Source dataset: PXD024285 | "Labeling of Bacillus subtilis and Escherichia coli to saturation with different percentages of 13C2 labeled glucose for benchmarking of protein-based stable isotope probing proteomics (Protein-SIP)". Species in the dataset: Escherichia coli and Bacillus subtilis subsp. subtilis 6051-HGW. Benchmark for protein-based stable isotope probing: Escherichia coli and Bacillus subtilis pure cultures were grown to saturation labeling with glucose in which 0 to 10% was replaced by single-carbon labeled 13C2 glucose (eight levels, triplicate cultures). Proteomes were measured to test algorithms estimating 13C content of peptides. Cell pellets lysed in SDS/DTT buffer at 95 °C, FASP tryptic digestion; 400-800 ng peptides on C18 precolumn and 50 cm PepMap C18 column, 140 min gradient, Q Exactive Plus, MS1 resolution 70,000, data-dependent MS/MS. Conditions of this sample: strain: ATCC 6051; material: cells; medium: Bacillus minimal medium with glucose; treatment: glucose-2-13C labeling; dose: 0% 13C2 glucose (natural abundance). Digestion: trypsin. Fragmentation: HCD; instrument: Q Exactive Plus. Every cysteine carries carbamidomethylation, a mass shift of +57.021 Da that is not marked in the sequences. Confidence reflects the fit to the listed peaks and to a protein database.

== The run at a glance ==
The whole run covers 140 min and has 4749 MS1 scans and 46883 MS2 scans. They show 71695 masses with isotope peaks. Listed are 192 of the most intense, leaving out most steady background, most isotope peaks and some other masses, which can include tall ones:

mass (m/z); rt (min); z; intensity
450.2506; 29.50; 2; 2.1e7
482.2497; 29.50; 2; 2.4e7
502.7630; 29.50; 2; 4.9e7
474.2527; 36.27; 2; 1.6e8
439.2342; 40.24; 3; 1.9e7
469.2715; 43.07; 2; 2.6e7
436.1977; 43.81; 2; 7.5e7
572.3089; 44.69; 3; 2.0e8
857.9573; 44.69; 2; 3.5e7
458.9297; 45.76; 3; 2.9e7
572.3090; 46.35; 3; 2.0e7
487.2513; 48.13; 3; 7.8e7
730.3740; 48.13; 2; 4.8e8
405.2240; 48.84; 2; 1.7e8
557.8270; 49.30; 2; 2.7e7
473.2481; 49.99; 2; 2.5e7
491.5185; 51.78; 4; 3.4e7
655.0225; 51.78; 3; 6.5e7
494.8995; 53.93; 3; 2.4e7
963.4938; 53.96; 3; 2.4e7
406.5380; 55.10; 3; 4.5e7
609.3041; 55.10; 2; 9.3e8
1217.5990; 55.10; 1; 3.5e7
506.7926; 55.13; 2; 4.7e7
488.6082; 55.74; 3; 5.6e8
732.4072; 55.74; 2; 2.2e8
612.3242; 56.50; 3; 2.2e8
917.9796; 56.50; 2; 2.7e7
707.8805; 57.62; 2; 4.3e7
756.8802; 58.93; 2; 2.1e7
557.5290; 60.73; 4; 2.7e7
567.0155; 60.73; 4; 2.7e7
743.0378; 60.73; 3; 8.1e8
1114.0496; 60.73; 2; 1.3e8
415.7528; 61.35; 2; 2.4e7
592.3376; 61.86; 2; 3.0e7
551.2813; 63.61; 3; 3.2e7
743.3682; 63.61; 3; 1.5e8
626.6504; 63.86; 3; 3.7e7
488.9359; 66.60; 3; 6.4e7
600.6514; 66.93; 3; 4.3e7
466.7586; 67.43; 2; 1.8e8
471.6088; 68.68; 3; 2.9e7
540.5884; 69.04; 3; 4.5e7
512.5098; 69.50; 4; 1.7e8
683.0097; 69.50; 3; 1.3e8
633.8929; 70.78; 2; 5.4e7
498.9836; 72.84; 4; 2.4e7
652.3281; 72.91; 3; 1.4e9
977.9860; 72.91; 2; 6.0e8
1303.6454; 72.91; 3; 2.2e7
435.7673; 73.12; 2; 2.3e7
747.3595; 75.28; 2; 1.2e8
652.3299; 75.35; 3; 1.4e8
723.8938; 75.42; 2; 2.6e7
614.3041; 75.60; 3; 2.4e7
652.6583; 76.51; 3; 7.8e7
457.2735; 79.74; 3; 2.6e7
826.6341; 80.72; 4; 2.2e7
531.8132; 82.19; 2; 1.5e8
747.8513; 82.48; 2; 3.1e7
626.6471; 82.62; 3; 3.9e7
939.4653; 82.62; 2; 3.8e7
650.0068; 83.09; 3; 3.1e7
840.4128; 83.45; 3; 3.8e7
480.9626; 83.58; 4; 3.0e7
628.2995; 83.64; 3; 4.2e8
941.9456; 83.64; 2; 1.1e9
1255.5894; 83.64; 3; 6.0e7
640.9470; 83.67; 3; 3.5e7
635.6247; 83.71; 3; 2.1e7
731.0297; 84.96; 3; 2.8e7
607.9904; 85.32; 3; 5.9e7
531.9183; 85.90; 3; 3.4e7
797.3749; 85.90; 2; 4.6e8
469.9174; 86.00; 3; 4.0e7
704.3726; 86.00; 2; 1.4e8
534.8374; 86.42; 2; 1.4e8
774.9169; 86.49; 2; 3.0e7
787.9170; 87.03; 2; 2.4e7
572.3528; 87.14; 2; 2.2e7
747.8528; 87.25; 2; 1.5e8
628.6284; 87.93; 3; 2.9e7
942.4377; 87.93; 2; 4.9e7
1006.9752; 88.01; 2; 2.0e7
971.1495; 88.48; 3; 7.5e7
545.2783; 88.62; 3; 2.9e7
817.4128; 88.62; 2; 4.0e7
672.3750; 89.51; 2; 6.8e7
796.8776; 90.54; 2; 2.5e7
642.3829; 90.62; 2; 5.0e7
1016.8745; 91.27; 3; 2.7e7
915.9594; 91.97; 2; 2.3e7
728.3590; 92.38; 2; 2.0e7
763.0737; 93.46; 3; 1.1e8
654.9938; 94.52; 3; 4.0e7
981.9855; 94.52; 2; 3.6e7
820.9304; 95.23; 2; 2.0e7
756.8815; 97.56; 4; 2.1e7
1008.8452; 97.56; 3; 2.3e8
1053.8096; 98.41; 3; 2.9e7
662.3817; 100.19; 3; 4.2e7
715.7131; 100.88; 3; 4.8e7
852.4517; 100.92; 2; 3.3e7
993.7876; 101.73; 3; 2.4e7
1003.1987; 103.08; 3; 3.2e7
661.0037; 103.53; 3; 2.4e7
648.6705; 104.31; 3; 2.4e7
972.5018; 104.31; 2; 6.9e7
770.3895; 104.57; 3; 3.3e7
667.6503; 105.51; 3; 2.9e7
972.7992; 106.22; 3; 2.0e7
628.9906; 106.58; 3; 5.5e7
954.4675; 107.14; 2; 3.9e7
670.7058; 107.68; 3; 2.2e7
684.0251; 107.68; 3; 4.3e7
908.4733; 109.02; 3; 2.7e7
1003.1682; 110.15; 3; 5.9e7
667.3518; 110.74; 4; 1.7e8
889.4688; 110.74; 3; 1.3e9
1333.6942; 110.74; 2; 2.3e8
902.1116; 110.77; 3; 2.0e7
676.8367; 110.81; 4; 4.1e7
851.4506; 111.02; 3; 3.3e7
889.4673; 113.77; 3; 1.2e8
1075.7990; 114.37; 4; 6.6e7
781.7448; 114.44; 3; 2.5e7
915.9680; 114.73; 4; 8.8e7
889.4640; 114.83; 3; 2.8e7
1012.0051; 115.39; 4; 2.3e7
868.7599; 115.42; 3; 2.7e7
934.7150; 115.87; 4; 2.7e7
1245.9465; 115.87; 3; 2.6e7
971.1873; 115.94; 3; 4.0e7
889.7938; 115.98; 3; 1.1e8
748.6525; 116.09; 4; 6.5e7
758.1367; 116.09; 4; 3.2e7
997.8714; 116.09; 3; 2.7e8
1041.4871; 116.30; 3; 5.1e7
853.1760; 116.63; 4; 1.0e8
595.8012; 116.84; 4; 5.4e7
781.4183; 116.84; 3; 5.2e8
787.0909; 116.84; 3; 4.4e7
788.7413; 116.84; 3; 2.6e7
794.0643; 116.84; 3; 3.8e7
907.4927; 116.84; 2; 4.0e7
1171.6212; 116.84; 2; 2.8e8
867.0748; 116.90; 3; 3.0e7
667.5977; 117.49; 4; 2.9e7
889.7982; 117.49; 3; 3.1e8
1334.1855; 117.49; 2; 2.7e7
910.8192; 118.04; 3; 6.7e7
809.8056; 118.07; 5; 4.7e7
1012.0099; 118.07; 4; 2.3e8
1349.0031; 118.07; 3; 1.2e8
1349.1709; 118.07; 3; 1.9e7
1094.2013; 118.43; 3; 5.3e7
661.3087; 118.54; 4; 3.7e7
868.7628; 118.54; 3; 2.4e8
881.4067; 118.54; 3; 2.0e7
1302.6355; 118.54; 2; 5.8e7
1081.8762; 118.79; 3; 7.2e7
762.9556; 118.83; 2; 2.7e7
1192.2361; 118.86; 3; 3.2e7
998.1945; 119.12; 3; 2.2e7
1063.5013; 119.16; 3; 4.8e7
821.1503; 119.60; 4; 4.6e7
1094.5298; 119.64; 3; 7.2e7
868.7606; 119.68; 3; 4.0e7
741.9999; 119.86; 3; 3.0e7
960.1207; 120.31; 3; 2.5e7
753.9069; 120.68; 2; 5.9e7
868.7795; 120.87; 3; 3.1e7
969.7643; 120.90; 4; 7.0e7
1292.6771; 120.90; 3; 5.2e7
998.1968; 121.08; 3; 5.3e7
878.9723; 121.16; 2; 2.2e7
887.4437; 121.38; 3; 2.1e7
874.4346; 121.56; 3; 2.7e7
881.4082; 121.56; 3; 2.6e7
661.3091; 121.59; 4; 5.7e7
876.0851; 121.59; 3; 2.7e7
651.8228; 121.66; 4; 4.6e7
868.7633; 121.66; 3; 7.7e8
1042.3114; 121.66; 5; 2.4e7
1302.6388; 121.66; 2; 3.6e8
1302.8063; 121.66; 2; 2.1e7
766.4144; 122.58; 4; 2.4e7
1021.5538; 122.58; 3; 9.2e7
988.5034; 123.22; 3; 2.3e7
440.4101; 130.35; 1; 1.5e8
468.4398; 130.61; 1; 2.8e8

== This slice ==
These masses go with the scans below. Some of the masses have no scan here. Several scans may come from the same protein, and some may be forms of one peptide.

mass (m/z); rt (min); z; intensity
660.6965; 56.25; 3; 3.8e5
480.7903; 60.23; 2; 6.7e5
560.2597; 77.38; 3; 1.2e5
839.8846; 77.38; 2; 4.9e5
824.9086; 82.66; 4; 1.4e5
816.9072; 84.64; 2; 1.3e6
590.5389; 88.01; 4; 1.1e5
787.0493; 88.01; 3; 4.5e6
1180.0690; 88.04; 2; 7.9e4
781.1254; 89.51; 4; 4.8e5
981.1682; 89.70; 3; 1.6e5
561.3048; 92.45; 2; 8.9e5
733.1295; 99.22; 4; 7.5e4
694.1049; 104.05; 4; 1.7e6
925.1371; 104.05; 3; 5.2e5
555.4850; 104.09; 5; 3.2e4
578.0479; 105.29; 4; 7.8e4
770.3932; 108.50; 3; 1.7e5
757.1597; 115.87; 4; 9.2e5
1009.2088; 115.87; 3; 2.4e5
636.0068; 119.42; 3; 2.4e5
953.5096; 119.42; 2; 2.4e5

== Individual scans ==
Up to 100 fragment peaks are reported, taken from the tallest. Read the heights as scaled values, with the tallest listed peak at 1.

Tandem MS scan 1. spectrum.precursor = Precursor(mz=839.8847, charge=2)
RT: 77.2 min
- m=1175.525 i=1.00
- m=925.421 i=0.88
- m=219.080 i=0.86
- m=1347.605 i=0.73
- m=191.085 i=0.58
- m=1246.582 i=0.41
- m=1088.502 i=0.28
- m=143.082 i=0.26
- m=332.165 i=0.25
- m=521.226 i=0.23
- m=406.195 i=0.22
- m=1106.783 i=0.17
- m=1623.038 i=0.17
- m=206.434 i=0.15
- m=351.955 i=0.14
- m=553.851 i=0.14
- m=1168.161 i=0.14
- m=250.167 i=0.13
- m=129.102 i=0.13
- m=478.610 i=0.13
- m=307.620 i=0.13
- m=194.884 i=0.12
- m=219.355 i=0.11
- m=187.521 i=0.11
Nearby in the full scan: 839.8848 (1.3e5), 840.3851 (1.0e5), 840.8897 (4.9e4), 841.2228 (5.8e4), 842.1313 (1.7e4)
Fragment ions: y4 (406.195), y5 +D (521.226), y9 (925.421), y10 +Y (1088.502), y11 +S (1175.525), y12 +A (1246.582), y13 +T (1347.605), b2 +SM (219.080), b3 +I (332.165), y1-H2O (129.102), a2 (191.085)
Peptide: SMITASYGYALDSDGK
Confidence: 0.99
Next best: -
From: Uncharacterized protein YqjE (yqjE, P54542)

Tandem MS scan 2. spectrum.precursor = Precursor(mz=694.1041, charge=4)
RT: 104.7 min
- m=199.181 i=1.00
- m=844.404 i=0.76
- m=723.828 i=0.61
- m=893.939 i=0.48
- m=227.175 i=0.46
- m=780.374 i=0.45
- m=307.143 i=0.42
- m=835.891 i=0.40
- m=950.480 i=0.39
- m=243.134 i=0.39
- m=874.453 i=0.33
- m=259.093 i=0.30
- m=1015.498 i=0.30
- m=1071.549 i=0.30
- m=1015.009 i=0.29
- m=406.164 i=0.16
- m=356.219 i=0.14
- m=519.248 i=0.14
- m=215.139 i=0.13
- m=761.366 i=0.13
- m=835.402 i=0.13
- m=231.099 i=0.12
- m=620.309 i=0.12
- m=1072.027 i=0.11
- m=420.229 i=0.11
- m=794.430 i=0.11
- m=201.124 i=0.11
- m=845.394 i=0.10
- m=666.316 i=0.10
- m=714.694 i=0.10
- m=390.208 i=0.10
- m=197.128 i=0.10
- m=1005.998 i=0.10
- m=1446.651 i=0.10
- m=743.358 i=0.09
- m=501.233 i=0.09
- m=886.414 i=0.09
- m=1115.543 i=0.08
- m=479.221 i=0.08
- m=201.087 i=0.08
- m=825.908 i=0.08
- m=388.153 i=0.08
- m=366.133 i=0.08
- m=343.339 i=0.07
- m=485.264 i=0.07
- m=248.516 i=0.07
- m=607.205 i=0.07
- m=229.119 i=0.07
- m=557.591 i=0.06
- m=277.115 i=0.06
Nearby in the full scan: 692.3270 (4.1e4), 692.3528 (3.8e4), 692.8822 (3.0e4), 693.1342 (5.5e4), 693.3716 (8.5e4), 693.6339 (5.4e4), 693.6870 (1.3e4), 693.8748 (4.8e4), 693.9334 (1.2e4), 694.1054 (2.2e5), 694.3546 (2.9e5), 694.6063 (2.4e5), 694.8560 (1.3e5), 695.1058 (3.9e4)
Fragment ions: y2 +CK (307.143), y3 +I (420.229), y5 +AE (620.309), y7 +HE (886.414), y9 +TK (1115.543), y11^2+ +SE (666.316), y12 +D (1446.651), y12^2+ (723.828), y13^2+ +I (780.374), y14^2+ +Q (844.404), y15^2+ +V (893.939), y16^2+ +L (950.480), y17^2+ +E (1015.009), y18^2+ +L (1071.549), y18^3+ (714.694), b2 +LL (227.175), b3 +E (356.219), b4 +E (485.264), b7 +FLE (874.453), y14-H2O^2+ (835.402), y14-NH3^2+ (835.891), y17-H2O^2+ (1005.998), a2 (199.181), internal EA (201.087), internal ID-CO (201.124), internal LE-CO (215.139), internal ID (229.119), internal ET (231.099), internal LE (243.134), internal EE (259.093), internal EEF-H2O (388.153), internal EEF (406.164), internal LEEF (519.248)
Peptide: LLEEFLELVQIDSETKHEAEICK
Confidence: 0.99
Next best: -
From: Uncharacterized protein YqjE (yqjE, P54542)

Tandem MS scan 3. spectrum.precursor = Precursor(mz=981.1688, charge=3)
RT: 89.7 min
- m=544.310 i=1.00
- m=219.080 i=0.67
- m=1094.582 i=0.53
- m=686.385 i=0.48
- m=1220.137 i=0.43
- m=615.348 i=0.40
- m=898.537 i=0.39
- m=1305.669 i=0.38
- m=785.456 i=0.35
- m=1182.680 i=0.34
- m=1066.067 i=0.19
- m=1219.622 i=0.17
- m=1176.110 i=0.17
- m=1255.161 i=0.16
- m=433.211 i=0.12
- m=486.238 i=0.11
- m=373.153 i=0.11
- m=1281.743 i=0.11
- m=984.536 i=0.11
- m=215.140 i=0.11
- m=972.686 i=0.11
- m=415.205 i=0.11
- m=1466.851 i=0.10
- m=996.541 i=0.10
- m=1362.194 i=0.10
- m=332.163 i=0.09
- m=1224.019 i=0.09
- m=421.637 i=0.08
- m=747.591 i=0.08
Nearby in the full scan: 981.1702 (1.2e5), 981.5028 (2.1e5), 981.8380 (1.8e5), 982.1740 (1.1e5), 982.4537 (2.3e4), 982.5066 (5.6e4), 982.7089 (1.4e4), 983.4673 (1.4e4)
Fragment ions: y5 (544.310), y6 +A (615.348), y7 +A (686.385), y8 +V (785.456), y9 +I (898.537), y12 +GNI (1182.680), y13 +V (1281.743), y15 +GK (1466.851), y20^2+ (984.536), y21^2+ +Y (1066.067), y22^2+ +G (1094.582), y23^2+ +Y (1176.110), y24^2+ +S (1219.622), y25^2+ +A (1255.161), y26^2+ +T (1305.669), y27^2+ +I (1362.194), b2 +SM (219.080), b3 +I (332.163), b4 +T (433.211), b4-H2O (415.205), b5-H2O (486.238), internal IT (215.140)
Peptide: SMITASYGYALDSDGKVGNIIVAAPTQAK
Confidence: 0.99
Next best: -
From: Uncharacterized protein YqjE (yqjE, P54542)

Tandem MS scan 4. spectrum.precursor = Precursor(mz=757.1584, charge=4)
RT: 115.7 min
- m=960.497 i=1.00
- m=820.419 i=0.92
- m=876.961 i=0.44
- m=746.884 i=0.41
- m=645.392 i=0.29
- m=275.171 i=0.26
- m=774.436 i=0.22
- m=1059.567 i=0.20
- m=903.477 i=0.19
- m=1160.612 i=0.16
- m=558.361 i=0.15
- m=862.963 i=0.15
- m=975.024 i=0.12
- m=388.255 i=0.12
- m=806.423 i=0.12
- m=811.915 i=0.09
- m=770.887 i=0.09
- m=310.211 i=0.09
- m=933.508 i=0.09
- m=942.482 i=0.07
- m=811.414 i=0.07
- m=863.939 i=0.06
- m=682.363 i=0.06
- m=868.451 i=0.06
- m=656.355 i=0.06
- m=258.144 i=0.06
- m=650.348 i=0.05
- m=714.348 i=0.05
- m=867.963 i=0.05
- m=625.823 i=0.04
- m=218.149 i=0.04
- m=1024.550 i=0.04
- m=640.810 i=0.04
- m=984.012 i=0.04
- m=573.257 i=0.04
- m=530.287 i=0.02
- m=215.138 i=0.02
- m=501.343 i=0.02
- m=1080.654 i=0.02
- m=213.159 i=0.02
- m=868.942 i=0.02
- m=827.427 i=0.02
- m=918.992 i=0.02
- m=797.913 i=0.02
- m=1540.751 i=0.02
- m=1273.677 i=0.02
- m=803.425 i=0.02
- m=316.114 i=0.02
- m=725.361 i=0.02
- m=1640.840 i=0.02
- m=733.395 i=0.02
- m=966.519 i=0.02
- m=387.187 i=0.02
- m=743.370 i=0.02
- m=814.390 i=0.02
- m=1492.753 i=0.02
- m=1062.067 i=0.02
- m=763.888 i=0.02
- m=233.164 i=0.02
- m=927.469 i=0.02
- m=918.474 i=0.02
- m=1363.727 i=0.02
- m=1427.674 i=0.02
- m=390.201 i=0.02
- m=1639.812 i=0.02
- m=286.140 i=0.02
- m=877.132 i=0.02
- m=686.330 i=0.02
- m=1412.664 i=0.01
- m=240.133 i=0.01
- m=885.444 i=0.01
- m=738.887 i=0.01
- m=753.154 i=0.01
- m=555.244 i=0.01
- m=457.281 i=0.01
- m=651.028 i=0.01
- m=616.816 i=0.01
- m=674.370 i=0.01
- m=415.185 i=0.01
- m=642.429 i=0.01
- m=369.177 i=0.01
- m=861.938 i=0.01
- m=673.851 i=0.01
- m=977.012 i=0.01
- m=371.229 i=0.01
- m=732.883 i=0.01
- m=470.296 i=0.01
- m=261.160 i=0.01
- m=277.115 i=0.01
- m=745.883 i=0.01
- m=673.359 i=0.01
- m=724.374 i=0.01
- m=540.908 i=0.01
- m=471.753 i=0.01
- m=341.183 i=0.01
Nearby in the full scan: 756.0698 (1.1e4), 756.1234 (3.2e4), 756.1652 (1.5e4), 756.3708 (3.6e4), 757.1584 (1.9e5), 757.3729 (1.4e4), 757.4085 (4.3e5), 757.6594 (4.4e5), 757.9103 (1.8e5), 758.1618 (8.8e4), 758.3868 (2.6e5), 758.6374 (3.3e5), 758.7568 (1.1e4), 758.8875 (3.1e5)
Fragment ions: y2 +AK (218.149), y3 +G (275.171), y4 +I (388.255), y5 +L (501.343), y6 +G (558.361), y7 +S (645.392), y8 +E (774.436), y9 +E (903.477), y10 +G (960.497), y11 +V (1059.567), y11^2+ (530.287), y12 +T (1160.612), b2 +VL (213.159), b4 +KE (470.296), b11^2+ (625.823), b12 +I (1363.727), b12^2+ (682.363), b13 +E (1492.753), b13^2+ (746.884), b14^2+ +F (820.419), b15^2+ +I (876.961), b16^2+ +I (933.508), b17^3+ +T (656.355), b19^2+ +VG (1062.067), y3-NH3 (258.144), y4-NH3 (371.229), y10-H2O (942.482), b11-H2O^2+ (616.816), b12-H2O^2+ (673.359), b12-NH3^2+ (673.851), b14-H2O^2+ (811.414), b15-H2O^2+ (867.963), b15-NH3^2+ (868.451), b17-H2O^2+ (975.024), b18-H2O^2+ (1024.550), internal TI (215.138), internal FI-CO (233.164), internal FI (261.160), internal EF (277.115), internal VGE (286.140), internal GEE (316.114), internal KEE-H2O (369.177), internal KEE (387.187), internal IEF (390.201), internal VGEE (415.185), b14-H2O^2+ isotope (811.915)
Peptide: VLKEENIEHGTIEFIITVGEESGLIGAK
Confidence: 0.99
Next best: -
From: Uncharacterized protein YqjE (yqjE, P54542)

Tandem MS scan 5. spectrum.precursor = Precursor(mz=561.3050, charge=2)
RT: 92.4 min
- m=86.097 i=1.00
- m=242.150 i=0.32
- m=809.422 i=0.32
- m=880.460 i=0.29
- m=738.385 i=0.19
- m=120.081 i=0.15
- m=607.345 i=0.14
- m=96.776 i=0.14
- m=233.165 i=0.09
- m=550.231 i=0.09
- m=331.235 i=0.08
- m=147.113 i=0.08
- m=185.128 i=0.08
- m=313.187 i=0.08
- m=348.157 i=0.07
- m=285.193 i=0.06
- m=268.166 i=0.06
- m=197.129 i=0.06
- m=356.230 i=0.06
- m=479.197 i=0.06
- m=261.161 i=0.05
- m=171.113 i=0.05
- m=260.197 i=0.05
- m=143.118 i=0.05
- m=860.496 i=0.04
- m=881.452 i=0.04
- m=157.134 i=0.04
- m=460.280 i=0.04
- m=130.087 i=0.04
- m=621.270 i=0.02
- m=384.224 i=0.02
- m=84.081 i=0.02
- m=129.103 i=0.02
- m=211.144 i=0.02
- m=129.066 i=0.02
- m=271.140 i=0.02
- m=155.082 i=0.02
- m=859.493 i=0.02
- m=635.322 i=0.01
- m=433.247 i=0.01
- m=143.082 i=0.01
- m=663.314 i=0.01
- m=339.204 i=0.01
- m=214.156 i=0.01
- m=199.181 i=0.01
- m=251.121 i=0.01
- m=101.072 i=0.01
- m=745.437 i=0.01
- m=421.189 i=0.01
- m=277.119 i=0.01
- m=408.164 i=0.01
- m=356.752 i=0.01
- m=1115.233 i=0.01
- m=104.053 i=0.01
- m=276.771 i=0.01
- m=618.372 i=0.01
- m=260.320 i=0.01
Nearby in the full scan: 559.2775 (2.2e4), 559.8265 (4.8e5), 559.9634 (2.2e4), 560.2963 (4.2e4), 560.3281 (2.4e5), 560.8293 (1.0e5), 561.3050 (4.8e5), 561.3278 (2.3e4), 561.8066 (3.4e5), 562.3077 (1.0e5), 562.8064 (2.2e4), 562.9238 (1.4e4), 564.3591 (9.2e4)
Fragment ions: y1 +K (147.113), y2 +I (260.197), y3 +A (331.235), y4 +E (460.280), y5 +F (607.345), y6 +M (738.385), y7 +A (809.422), y8 +A (880.460), b2 +AG (129.066), b3 +L (242.150), b4 +A (313.187), b5 +A (384.224), y1-H2O (129.103), y1-NH3 (130.087), a2 (101.072), a3 (214.156), a4 (285.193), a5 (356.230), internal AA (143.082), internal GL-CO (143.118), internal LA-CO (157.134), internal GL (171.113), internal LA (185.128), internal FE (277.119), internal FEA (348.157), internal AAMF (421.189), internal AMFE (479.197), imm(K-NH3) (84.081), imm(L/I) (86.097), imm(M) (104.053), imm(F) (120.081)
Peptide: AGLAAMFEAIK
Confidence: 0.99
Next best: -
From: Uncharacterized protein YqjE (yqjE, P54542)

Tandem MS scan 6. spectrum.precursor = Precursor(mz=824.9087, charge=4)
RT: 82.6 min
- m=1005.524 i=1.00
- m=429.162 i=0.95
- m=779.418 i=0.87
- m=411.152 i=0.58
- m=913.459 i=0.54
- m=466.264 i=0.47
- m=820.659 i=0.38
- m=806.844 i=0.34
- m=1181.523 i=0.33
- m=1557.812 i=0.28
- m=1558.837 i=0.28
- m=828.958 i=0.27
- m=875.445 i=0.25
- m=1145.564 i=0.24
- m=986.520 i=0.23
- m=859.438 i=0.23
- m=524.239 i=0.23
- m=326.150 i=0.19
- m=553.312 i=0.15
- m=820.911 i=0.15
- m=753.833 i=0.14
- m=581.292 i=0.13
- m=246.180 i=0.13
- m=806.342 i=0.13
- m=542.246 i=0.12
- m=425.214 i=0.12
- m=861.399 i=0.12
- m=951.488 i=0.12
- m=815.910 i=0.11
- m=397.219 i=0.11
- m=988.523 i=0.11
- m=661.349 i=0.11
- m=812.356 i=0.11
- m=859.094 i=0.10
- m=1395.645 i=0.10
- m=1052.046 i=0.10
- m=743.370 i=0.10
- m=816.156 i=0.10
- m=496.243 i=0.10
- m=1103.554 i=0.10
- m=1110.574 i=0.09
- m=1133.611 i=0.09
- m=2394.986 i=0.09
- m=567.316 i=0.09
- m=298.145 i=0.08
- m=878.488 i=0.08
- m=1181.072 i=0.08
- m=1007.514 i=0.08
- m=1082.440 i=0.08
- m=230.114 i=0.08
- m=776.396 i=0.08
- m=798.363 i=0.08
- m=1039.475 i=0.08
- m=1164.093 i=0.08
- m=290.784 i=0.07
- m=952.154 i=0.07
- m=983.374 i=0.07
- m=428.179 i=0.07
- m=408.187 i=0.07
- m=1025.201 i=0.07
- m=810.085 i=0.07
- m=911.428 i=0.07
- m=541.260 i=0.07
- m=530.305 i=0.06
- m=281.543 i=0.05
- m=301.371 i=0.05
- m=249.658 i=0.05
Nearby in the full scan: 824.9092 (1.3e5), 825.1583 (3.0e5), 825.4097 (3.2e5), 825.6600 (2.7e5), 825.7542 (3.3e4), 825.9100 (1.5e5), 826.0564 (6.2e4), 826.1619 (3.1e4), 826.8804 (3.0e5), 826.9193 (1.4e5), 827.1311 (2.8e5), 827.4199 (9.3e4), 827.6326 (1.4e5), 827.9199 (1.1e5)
Fragment ions: y2 +VK (246.180), y4 +GY (466.264), y5 +N[Deamidated] (581.292), y9 (1005.524), y10 +K (1133.611), y10^2+ (567.316), y15 (1557.812), y15^2+ (779.418), y16^2+ +V (828.958), y17^2+ +V (878.488), y19^2+ +DT (986.520), y20^2+ +M (1052.046), y22^2+ +SH (1164.093), y22^3+ (776.396), y23^3+ +T (810.085), y24^3+ +F (859.094), y25^3+ +Y (913.459), b2 +QT (230.114), b4-H2O (428.179), b4-NH3 (429.162), b5-H2O (541.260), b5-NH3 (542.246), b9-H2O (1039.475), b14-NH3^2+ (812.356), b15-H2O^2+ (861.399), p-NH3^4+ (820.659), internal PGNGV (425.214), internal PGNGVK (553.312), p-NH3^4+ isotope (820.911)
Peptide: QTDTIYFTSHMDTVVPGNGVKPVVEN[Deamidated]GYVK
Confidence: 0.99
Next best: -
From: Uncharacterized protein YqjE (yqjE, P54542)

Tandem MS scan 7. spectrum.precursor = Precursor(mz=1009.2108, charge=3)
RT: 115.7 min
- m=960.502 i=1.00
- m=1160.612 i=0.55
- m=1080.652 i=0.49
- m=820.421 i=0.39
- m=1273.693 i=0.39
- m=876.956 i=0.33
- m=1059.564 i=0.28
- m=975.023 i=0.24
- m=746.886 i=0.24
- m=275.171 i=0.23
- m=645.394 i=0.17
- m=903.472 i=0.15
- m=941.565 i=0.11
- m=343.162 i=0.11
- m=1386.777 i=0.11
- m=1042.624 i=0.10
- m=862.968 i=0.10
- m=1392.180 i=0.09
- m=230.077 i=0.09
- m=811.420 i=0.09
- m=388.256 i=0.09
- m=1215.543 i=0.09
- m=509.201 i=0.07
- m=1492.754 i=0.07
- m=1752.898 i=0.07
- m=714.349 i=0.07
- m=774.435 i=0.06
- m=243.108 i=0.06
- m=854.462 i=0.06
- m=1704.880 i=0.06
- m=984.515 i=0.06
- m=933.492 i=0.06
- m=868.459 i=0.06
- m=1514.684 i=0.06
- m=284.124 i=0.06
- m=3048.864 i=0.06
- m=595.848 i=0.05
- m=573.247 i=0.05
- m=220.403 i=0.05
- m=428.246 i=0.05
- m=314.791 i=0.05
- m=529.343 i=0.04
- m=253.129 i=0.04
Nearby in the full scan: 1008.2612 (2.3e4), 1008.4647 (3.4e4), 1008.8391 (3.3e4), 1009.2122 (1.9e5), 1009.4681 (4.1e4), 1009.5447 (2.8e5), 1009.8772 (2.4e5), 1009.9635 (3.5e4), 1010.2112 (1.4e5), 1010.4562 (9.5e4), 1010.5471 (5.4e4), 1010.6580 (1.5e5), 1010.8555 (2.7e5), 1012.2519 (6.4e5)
Same neutral mass as scan 4, at another charge and at about the same time. Recurring here: scan 4's y3, y4, y7, y8, y9, y10, y11 and y12.
Fragment ions: y3 +GAK (275.171), y4 +I (388.256), y7 +SGL (645.394), y8 +E (774.435), y9 +E (903.472), y10 +G (960.502), y11 +V (1059.564), y12 +T (1160.612), y13 +I (1273.693), y14 +I (1386.777), b13 (1492.754), b13^2+ (746.886), b14^2+ +F (820.421), b15 +I (1752.898), b15^2+ (876.956), b16^2+ +I (933.492), b14-H2O^2+ (811.420), b15-NH3^2+ (868.459), b17-H2O^2+ (975.023)
Peptide: VLKEENIEHGTIEFIITVGEESGLIGAK
Confidence: 0.90
Next best: -
From: Uncharacterized protein YqjE (yqjE, P54542)

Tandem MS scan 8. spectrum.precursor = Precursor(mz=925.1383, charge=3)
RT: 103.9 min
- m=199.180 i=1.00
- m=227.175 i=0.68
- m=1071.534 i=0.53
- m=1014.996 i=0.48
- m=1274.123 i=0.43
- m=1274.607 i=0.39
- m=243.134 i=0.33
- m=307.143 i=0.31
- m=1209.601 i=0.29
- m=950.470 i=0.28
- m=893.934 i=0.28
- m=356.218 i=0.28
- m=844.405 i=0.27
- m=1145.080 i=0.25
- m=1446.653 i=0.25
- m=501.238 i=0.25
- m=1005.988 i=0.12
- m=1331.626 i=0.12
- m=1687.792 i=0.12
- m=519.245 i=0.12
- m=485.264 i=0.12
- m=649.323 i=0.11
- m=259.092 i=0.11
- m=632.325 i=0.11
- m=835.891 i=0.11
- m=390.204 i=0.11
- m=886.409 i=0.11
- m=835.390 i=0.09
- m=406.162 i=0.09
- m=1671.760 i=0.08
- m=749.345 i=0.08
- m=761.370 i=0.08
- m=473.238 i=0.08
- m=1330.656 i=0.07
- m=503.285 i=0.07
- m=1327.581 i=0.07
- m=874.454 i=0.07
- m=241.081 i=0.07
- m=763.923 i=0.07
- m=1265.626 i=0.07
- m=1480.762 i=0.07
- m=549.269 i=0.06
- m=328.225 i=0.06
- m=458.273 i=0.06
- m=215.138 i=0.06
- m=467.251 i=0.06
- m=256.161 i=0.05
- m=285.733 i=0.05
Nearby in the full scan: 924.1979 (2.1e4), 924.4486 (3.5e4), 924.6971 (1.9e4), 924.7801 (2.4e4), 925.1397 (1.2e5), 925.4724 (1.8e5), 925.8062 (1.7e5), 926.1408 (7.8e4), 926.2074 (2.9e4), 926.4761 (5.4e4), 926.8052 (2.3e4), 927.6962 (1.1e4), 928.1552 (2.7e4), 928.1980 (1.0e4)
Same neutral mass as scan 2, at another charge. Shared peaks include that scan's y2, y7, y12, y14^2+, y15^2+, y16^2+, y17^2+ and y18^2+.
Fragment ions: y2 +CK (307.143), y4 +EI (549.269), y6 +EA (749.345), y7 +H (886.409), y11 (1331.626), y12 +D (1446.653), y14 +QI (1687.792), y14^2+ (844.405), y15^2+ +V (893.934), y16^2+ +L (950.470), y17^2+ +E (1014.996), y18^2+ +L (1071.534), y19^2+ +F (1145.080), y20^2+ +E (1209.601), y21^2+ +E (1274.123), y22^2+ +L (1330.656), b2 +LL (227.175), b3 +E (356.218), b4 +E (485.264), b5 +F (632.325), b7 +LE (874.454), y14-H2O^2+ (835.390), y14-NH3^2+ (835.891), y17-H2O^2+ (1005.988), b4-H2O (467.251), a2 (199.180), a3 (328.225), internal LE-CO (215.138), internal EE-H2O (241.081), internal LE (243.134), internal EE (259.092), internal EFL (390.204), internal EEF (406.162), internal FLEL (503.285), internal LEEF (519.245)
Peptide: LLEEFLELVQIDSETKHEAEICK
Confidence: 0.99
Next best: -
From: Uncharacterized protein YqjE (yqjE, P54542)

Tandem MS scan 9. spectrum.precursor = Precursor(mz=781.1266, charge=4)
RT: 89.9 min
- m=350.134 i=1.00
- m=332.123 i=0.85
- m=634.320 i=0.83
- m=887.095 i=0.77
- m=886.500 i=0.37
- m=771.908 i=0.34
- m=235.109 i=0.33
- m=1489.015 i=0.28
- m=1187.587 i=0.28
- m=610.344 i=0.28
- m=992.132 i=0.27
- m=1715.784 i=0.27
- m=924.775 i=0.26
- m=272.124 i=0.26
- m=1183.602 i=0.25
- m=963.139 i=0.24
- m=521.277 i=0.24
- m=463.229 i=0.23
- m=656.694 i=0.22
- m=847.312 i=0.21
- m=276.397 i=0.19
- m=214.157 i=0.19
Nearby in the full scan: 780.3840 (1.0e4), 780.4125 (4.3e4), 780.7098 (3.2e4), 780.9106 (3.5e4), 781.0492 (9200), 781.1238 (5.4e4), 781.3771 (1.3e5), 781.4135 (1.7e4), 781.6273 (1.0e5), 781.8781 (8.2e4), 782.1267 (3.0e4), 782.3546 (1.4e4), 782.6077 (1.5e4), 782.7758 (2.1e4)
Fragment ions: y4 (521.277), y11 (1183.602), y25^3+ (887.095), y26^3+ +L (924.775), y27^3+ +D (963.139), y28^3+ +S (992.132), b2 +FS (235.109), b3 +D (350.134), b3-H2O (332.123), internal GVD (272.124)
Peptide: FSDLGVDVKEDDTMDITGHGAGNLICTLK
Confidence: 0.60
Next best: -
From: Uncharacterized protein YqjE (yqjE, P54542), if the peptide is right

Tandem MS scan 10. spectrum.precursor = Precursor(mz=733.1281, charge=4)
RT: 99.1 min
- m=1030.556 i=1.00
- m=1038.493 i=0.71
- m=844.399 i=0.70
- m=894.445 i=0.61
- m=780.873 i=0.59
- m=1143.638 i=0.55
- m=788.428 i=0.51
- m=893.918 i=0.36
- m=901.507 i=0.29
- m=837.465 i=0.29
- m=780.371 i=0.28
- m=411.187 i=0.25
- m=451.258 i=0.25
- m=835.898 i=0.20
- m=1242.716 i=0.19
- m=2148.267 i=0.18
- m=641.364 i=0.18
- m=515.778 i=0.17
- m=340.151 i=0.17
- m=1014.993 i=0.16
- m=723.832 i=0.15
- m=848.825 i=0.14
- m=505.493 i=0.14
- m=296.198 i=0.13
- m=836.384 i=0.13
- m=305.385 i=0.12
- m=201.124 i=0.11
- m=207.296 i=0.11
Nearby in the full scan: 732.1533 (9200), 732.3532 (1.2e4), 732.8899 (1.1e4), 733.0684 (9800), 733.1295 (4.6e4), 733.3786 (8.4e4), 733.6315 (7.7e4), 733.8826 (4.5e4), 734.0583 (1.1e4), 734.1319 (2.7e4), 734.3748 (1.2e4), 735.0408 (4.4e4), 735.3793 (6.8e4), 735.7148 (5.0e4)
Against scan 8, the neutral mass is about 156.09 Da heavier. The peaks in common include scan 8's y14^2+ and y17^2+. Shifted by that mass: that scan's b4 to 641.364 (b5 here), b5 to 788.428 (b6 here), b7 to 1030.556 (b8 here).
Fragment ions: y12^2+ (723.832), y13^2+ +I (780.371), y14^2+ +Q (844.399), y17^2+ +ELV (1014.993), b5 (641.364), b6 +F (788.428), b7 +L (901.507), b7^2+ (451.258), b8 +E (1030.556), b8^2+ (515.778), b9 +L (1143.638), b10 +V (1242.716), y14-NH3^2+ (835.898)
Peptide: RLLEEFLELVQIDSETKHEAEICK
Confidence: 0.90
Next best: -
From: Uncharacterized protein YqjE (yqjE, P54542)

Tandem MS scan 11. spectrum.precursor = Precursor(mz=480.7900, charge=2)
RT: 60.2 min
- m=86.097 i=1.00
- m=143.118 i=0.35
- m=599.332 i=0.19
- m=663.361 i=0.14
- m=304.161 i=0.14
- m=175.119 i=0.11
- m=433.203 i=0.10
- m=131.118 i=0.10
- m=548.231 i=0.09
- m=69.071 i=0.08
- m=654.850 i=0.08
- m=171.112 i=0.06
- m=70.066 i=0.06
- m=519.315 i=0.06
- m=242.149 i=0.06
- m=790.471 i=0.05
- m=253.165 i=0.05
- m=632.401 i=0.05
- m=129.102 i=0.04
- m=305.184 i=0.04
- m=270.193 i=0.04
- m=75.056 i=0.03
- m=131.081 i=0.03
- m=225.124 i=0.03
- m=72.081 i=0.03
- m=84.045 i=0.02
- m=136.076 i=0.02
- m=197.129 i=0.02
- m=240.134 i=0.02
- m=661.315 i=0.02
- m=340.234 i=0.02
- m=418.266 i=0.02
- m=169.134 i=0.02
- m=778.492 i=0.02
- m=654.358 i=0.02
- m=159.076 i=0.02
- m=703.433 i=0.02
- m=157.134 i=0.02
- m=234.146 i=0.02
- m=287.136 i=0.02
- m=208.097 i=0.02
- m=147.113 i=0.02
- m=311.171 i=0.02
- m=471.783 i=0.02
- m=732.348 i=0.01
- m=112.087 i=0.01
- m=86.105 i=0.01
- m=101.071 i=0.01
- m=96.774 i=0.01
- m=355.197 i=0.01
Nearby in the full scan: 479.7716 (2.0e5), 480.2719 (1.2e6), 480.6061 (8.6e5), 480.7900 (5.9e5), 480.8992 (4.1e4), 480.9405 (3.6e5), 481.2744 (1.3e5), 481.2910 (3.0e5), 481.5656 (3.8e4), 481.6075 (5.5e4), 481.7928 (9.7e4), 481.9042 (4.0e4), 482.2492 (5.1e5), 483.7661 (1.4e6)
Fragment ions: y1 +K (147.113), y2 +S (234.146), y3 +A (305.184), y4 +I (418.266), y5 +T (519.315), y6 +I (632.401), y7 +A (703.433), y8 +S (790.471), b2 +GI (171.112), y1-H2O (129.102), b3-H2O (240.134), b4-H2O (311.171), a2 (143.118), p-H2O^2+ (471.783), internal SA-CO (131.081), internal SA (159.076), imm(L/I) (86.097)
Peptide: GISAITIASK
Confidence: 0.99
Next best: -
From: Uncharacterized protein YqjE (yqjE, P54542)
Likely co-fragmented peptide: IQLRPVAIDEER/3 at m/z 480.27, with y1 (175.119), b2 (242.149), y2 (304.161), y3 (433.203), y4 (548.231), y5 (661.315), b7 (778.492)

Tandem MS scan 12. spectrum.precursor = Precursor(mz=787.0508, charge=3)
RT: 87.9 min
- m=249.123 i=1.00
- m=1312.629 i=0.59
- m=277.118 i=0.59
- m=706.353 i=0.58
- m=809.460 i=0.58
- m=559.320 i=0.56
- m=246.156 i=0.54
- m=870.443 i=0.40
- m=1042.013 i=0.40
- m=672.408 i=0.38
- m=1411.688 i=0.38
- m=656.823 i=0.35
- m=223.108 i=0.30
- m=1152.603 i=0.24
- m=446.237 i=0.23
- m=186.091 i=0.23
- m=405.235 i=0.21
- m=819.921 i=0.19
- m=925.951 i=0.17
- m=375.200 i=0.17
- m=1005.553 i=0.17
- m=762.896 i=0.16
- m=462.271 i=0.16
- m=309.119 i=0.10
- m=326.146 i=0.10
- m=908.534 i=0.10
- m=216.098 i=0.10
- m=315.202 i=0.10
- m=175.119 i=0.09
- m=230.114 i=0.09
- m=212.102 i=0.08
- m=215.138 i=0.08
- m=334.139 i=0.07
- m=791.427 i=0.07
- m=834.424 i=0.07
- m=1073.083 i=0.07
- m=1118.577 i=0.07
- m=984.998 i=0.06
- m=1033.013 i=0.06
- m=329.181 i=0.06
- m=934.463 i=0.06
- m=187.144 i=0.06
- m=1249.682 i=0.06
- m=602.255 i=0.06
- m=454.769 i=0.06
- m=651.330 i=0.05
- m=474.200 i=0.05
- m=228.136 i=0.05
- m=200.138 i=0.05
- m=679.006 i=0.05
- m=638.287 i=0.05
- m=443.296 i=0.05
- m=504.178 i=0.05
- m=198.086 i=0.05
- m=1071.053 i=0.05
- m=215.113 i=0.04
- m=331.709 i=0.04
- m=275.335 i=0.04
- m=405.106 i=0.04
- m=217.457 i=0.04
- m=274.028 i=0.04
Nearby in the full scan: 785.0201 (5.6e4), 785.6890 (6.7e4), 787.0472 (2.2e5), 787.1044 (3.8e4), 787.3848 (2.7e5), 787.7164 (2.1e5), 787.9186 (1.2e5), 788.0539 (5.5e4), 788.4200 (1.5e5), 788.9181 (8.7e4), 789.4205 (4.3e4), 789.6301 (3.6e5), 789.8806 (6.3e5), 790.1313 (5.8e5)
Fragment ions: y1 +R (175.119), y2 +A (246.156), y3 +E (375.200), y4 +A (446.237), y5 +L (559.320), y6 +I (672.408), y7 +H (809.460), y7^2+ (405.235), y8 +V (908.534), y8^2+ (454.769), y10 +DE (1152.603), y11 +C (1312.629), y11^2+ (656.823), y12 +V (1411.688), y12^2+ (706.353), y13^2+ +I (762.896), y14^2+ +N (819.921), y15^2+ +T (870.443), y16^2+ +Q (934.463), y17^2+ +T (984.998), y19^2+ +GG (1042.013), b2 +FE (277.118), b3 +G (334.139), y16-NH3^2+ (925.951), y19-H2O^2+ (1033.013), b5-H2O (474.200), b6-H2O (602.255), a2 (249.123), internal TN-H2O (198.086), internal NI-CO (200.138), internal TQ-H2O (212.102), internal TN (216.098), internal NI (228.136), internal TQ (230.114), internal TNI (329.181), internal CDE (405.106), internal VCDE (504.178)
Peptide: FEGGTQTNIVCDEVHILAEAR
Confidence: 0.99
Next best: -
From: Uncharacterized protein YqjE (yqjE, P54542)

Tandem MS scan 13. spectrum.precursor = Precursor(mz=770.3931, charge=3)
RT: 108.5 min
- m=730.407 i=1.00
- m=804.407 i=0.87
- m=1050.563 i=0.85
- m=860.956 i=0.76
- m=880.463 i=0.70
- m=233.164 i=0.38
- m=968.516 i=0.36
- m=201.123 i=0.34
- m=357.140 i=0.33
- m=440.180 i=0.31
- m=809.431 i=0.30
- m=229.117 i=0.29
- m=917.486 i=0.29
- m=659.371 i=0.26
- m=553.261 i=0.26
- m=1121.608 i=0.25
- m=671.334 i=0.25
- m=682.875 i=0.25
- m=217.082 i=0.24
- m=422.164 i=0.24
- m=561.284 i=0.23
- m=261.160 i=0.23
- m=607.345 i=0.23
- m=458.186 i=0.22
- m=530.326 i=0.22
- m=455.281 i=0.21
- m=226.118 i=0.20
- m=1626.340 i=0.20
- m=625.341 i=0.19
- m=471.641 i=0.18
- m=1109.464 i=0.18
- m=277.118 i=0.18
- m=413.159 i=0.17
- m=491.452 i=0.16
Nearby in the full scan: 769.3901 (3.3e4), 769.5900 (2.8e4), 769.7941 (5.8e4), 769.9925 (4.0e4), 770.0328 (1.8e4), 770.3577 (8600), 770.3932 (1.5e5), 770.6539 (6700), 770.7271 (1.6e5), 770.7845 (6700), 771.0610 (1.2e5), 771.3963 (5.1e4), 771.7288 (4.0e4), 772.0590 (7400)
Against scan 5, this peptide measures about 1187.56 Da heavier. Shared peaks include scan 5's y5, y7 and y8.
Fragment ions: y5 (607.345), y7 +AM (809.431), y8 +A (880.463), y10 +GL (1050.563), y11 +A (1121.608), y12^2+ +K (625.341), y13^2+ +D (682.875), y16^2+ +GAD (804.407), y17^2+ +L (860.956), y18^2+ +I (917.486), b2 +TD (217.082), b4-H2O (357.140), b5-H2O (458.186), internal FE (277.118)
Peptide: TDGTTILGADDKAGLAAMFEAIK
Confidence: 0.99
Next best: -
From: Uncharacterized protein YqjE (yqjE, P54542)

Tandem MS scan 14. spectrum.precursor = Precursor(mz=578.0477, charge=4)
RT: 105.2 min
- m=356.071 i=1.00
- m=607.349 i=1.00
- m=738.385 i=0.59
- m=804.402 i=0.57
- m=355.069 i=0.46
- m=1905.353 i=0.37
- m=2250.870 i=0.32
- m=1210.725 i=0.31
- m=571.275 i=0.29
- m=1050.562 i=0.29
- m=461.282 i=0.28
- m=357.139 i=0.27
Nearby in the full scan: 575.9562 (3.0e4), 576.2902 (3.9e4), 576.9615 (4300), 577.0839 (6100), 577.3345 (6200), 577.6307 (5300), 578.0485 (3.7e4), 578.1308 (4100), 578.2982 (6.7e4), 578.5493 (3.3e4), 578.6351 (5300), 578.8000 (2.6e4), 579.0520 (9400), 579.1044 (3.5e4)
Same neutral mass as scan 13, in a different charge state, but 3 min earlier. Recurring here: that scan's y5, y10 and y16^2+.
Fragment ions: y5 (607.349), y6 +M (738.385), y10 (1050.562), y16^2+ (804.402), b4-H2O (357.139), b6-H2O (571.275)
Peptide: TDGTTILGADDKAGLAAMFEAIK
Confidence: 0.60
Next best: -
From: Uncharacterized protein YqjE (yqjE, P54542), if the peptide is right

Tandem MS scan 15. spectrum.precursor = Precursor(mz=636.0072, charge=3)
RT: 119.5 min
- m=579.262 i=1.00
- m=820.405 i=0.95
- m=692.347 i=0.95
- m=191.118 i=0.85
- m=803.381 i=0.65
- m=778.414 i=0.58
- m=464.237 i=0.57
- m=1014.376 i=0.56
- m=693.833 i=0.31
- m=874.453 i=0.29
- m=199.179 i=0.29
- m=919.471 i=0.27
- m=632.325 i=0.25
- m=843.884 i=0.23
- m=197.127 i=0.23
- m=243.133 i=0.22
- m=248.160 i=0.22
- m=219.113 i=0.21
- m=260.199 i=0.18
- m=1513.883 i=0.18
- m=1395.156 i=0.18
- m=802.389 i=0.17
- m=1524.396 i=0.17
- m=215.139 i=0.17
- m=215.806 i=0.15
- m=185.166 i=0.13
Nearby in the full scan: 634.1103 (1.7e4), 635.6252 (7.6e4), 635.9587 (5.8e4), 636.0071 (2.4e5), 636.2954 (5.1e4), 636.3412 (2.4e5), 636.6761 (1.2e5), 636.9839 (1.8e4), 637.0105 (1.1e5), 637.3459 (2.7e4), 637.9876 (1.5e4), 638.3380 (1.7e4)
Against scan 2, this peptide measures about 867.39 Da lighter. Recurring here: scan 2's b7. Shifted by that mass: scan 2's y9 to 248.160 (y2 here), y12 to 579.262 (y5 here).
Fragment ions: y2 +TK (248.160), y4 +SE (464.237), y5 +D (579.262), y6 +I (692.347), y7 +Q (820.405), y8 +V (919.471), b5 (632.325), b7 +LE (874.453), y7-H2O (802.389), y7-NH3 (803.381), a2 (199.179), internal LE-CO (215.139), internal LE (243.133)
Peptide: LLEEFLELVQIDSETK
Confidence: 0.99
Next best: -
From: Uncharacterized protein YqjE (yqjE, P54542)

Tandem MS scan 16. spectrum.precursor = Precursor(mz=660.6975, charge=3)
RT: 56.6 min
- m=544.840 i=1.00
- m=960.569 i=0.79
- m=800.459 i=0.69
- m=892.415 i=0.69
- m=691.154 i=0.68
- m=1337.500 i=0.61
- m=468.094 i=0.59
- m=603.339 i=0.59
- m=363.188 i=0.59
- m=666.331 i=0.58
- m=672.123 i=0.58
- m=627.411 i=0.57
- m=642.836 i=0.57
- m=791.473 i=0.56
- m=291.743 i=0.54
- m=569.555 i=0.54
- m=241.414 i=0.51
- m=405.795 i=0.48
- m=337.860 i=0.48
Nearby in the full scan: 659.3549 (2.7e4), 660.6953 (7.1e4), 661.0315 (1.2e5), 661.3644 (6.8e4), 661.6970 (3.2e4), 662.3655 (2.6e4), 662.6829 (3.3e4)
Fragment ions: y10 (960.569), y11^2+ +K (544.840), y16^2+ (800.459), y18^3+ +HA (603.339), b7 (666.331), b9 +PE (892.415)
Peptide: TAHAGVEPEKGISAITIASK
Confidence: 0.60
Next best: -
From: Uncharacterized protein YqjE (yqjE, P54542), if the peptide is right

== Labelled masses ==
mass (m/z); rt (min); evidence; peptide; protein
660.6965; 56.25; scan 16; TAHAGVEPEKGISAITIASK (uncertain); yqjE, if the peptide is right
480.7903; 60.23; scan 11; GISAITIASK; yqjE
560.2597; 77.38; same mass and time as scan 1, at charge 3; SMITASYGYALDSDGK; yqjE
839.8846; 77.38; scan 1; SMITASYGYALDSDGK; yqjE
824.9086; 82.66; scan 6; QTDTIYFTSHMDTVVPGNGVKPVVEN[Deamidated]GYVK; yqjE
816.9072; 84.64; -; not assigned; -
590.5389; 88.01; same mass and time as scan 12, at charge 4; FEGGTQTNIVCDEVHILAEAR; yqjE
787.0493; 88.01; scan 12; FEGGTQTNIVCDEVHILAEAR; yqjE
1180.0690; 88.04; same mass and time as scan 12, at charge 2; FEGGTQTNIVCDEVHILAEAR; yqjE
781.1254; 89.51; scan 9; FSDLGVDVKEDDTMDITGHGAGNLICTLK (uncertain); yqjE, if the peptide is right
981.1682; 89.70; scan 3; SMITASYGYALDSDGKVGNIIVAAPTQAK; yqjE
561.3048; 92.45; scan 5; AGLAAMFEAIK; yqjE
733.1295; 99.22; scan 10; RLLEEFLELVQIDSETKHEAEICK; yqjE
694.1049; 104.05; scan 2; LLEEFLELVQIDSETKHEAEICK; yqjE
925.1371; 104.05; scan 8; LLEEFLELVQIDSETKHEAEICK; yqjE
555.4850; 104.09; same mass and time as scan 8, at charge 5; LLEEFLELVQIDSETKHEAEICK; yqjE
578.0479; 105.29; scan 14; TDGTTILGADDKAGLAAMFEAIK (uncertain); yqjE, if the peptide is right
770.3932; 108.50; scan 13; TDGTTILGADDKAGLAAMFEAIK; yqjE
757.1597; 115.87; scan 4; VLKEENIEHGTIEFIITVGEESGLIGAK; yqjE
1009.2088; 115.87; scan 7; VLKEENIEHGTIEFIITVGEESGLIGAK; yqjE
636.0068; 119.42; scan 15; LLEEFLELVQIDSETK; yqjE
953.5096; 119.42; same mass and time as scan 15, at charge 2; LLEEFLELVQIDSETK; yqjE

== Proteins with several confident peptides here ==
- Scans 1, 2, 3, 4, 5, 6, 7, 8, 10, 11, 12, 13 and 15: 11 peptides of Uncharacterized protein YqjE (yqjE, P54542). These scans cover residues 6-29, 67-147, 152-180, 199-208 and 229-249 of its 371 residues. Scans 9, 14 and 16 may belong here too.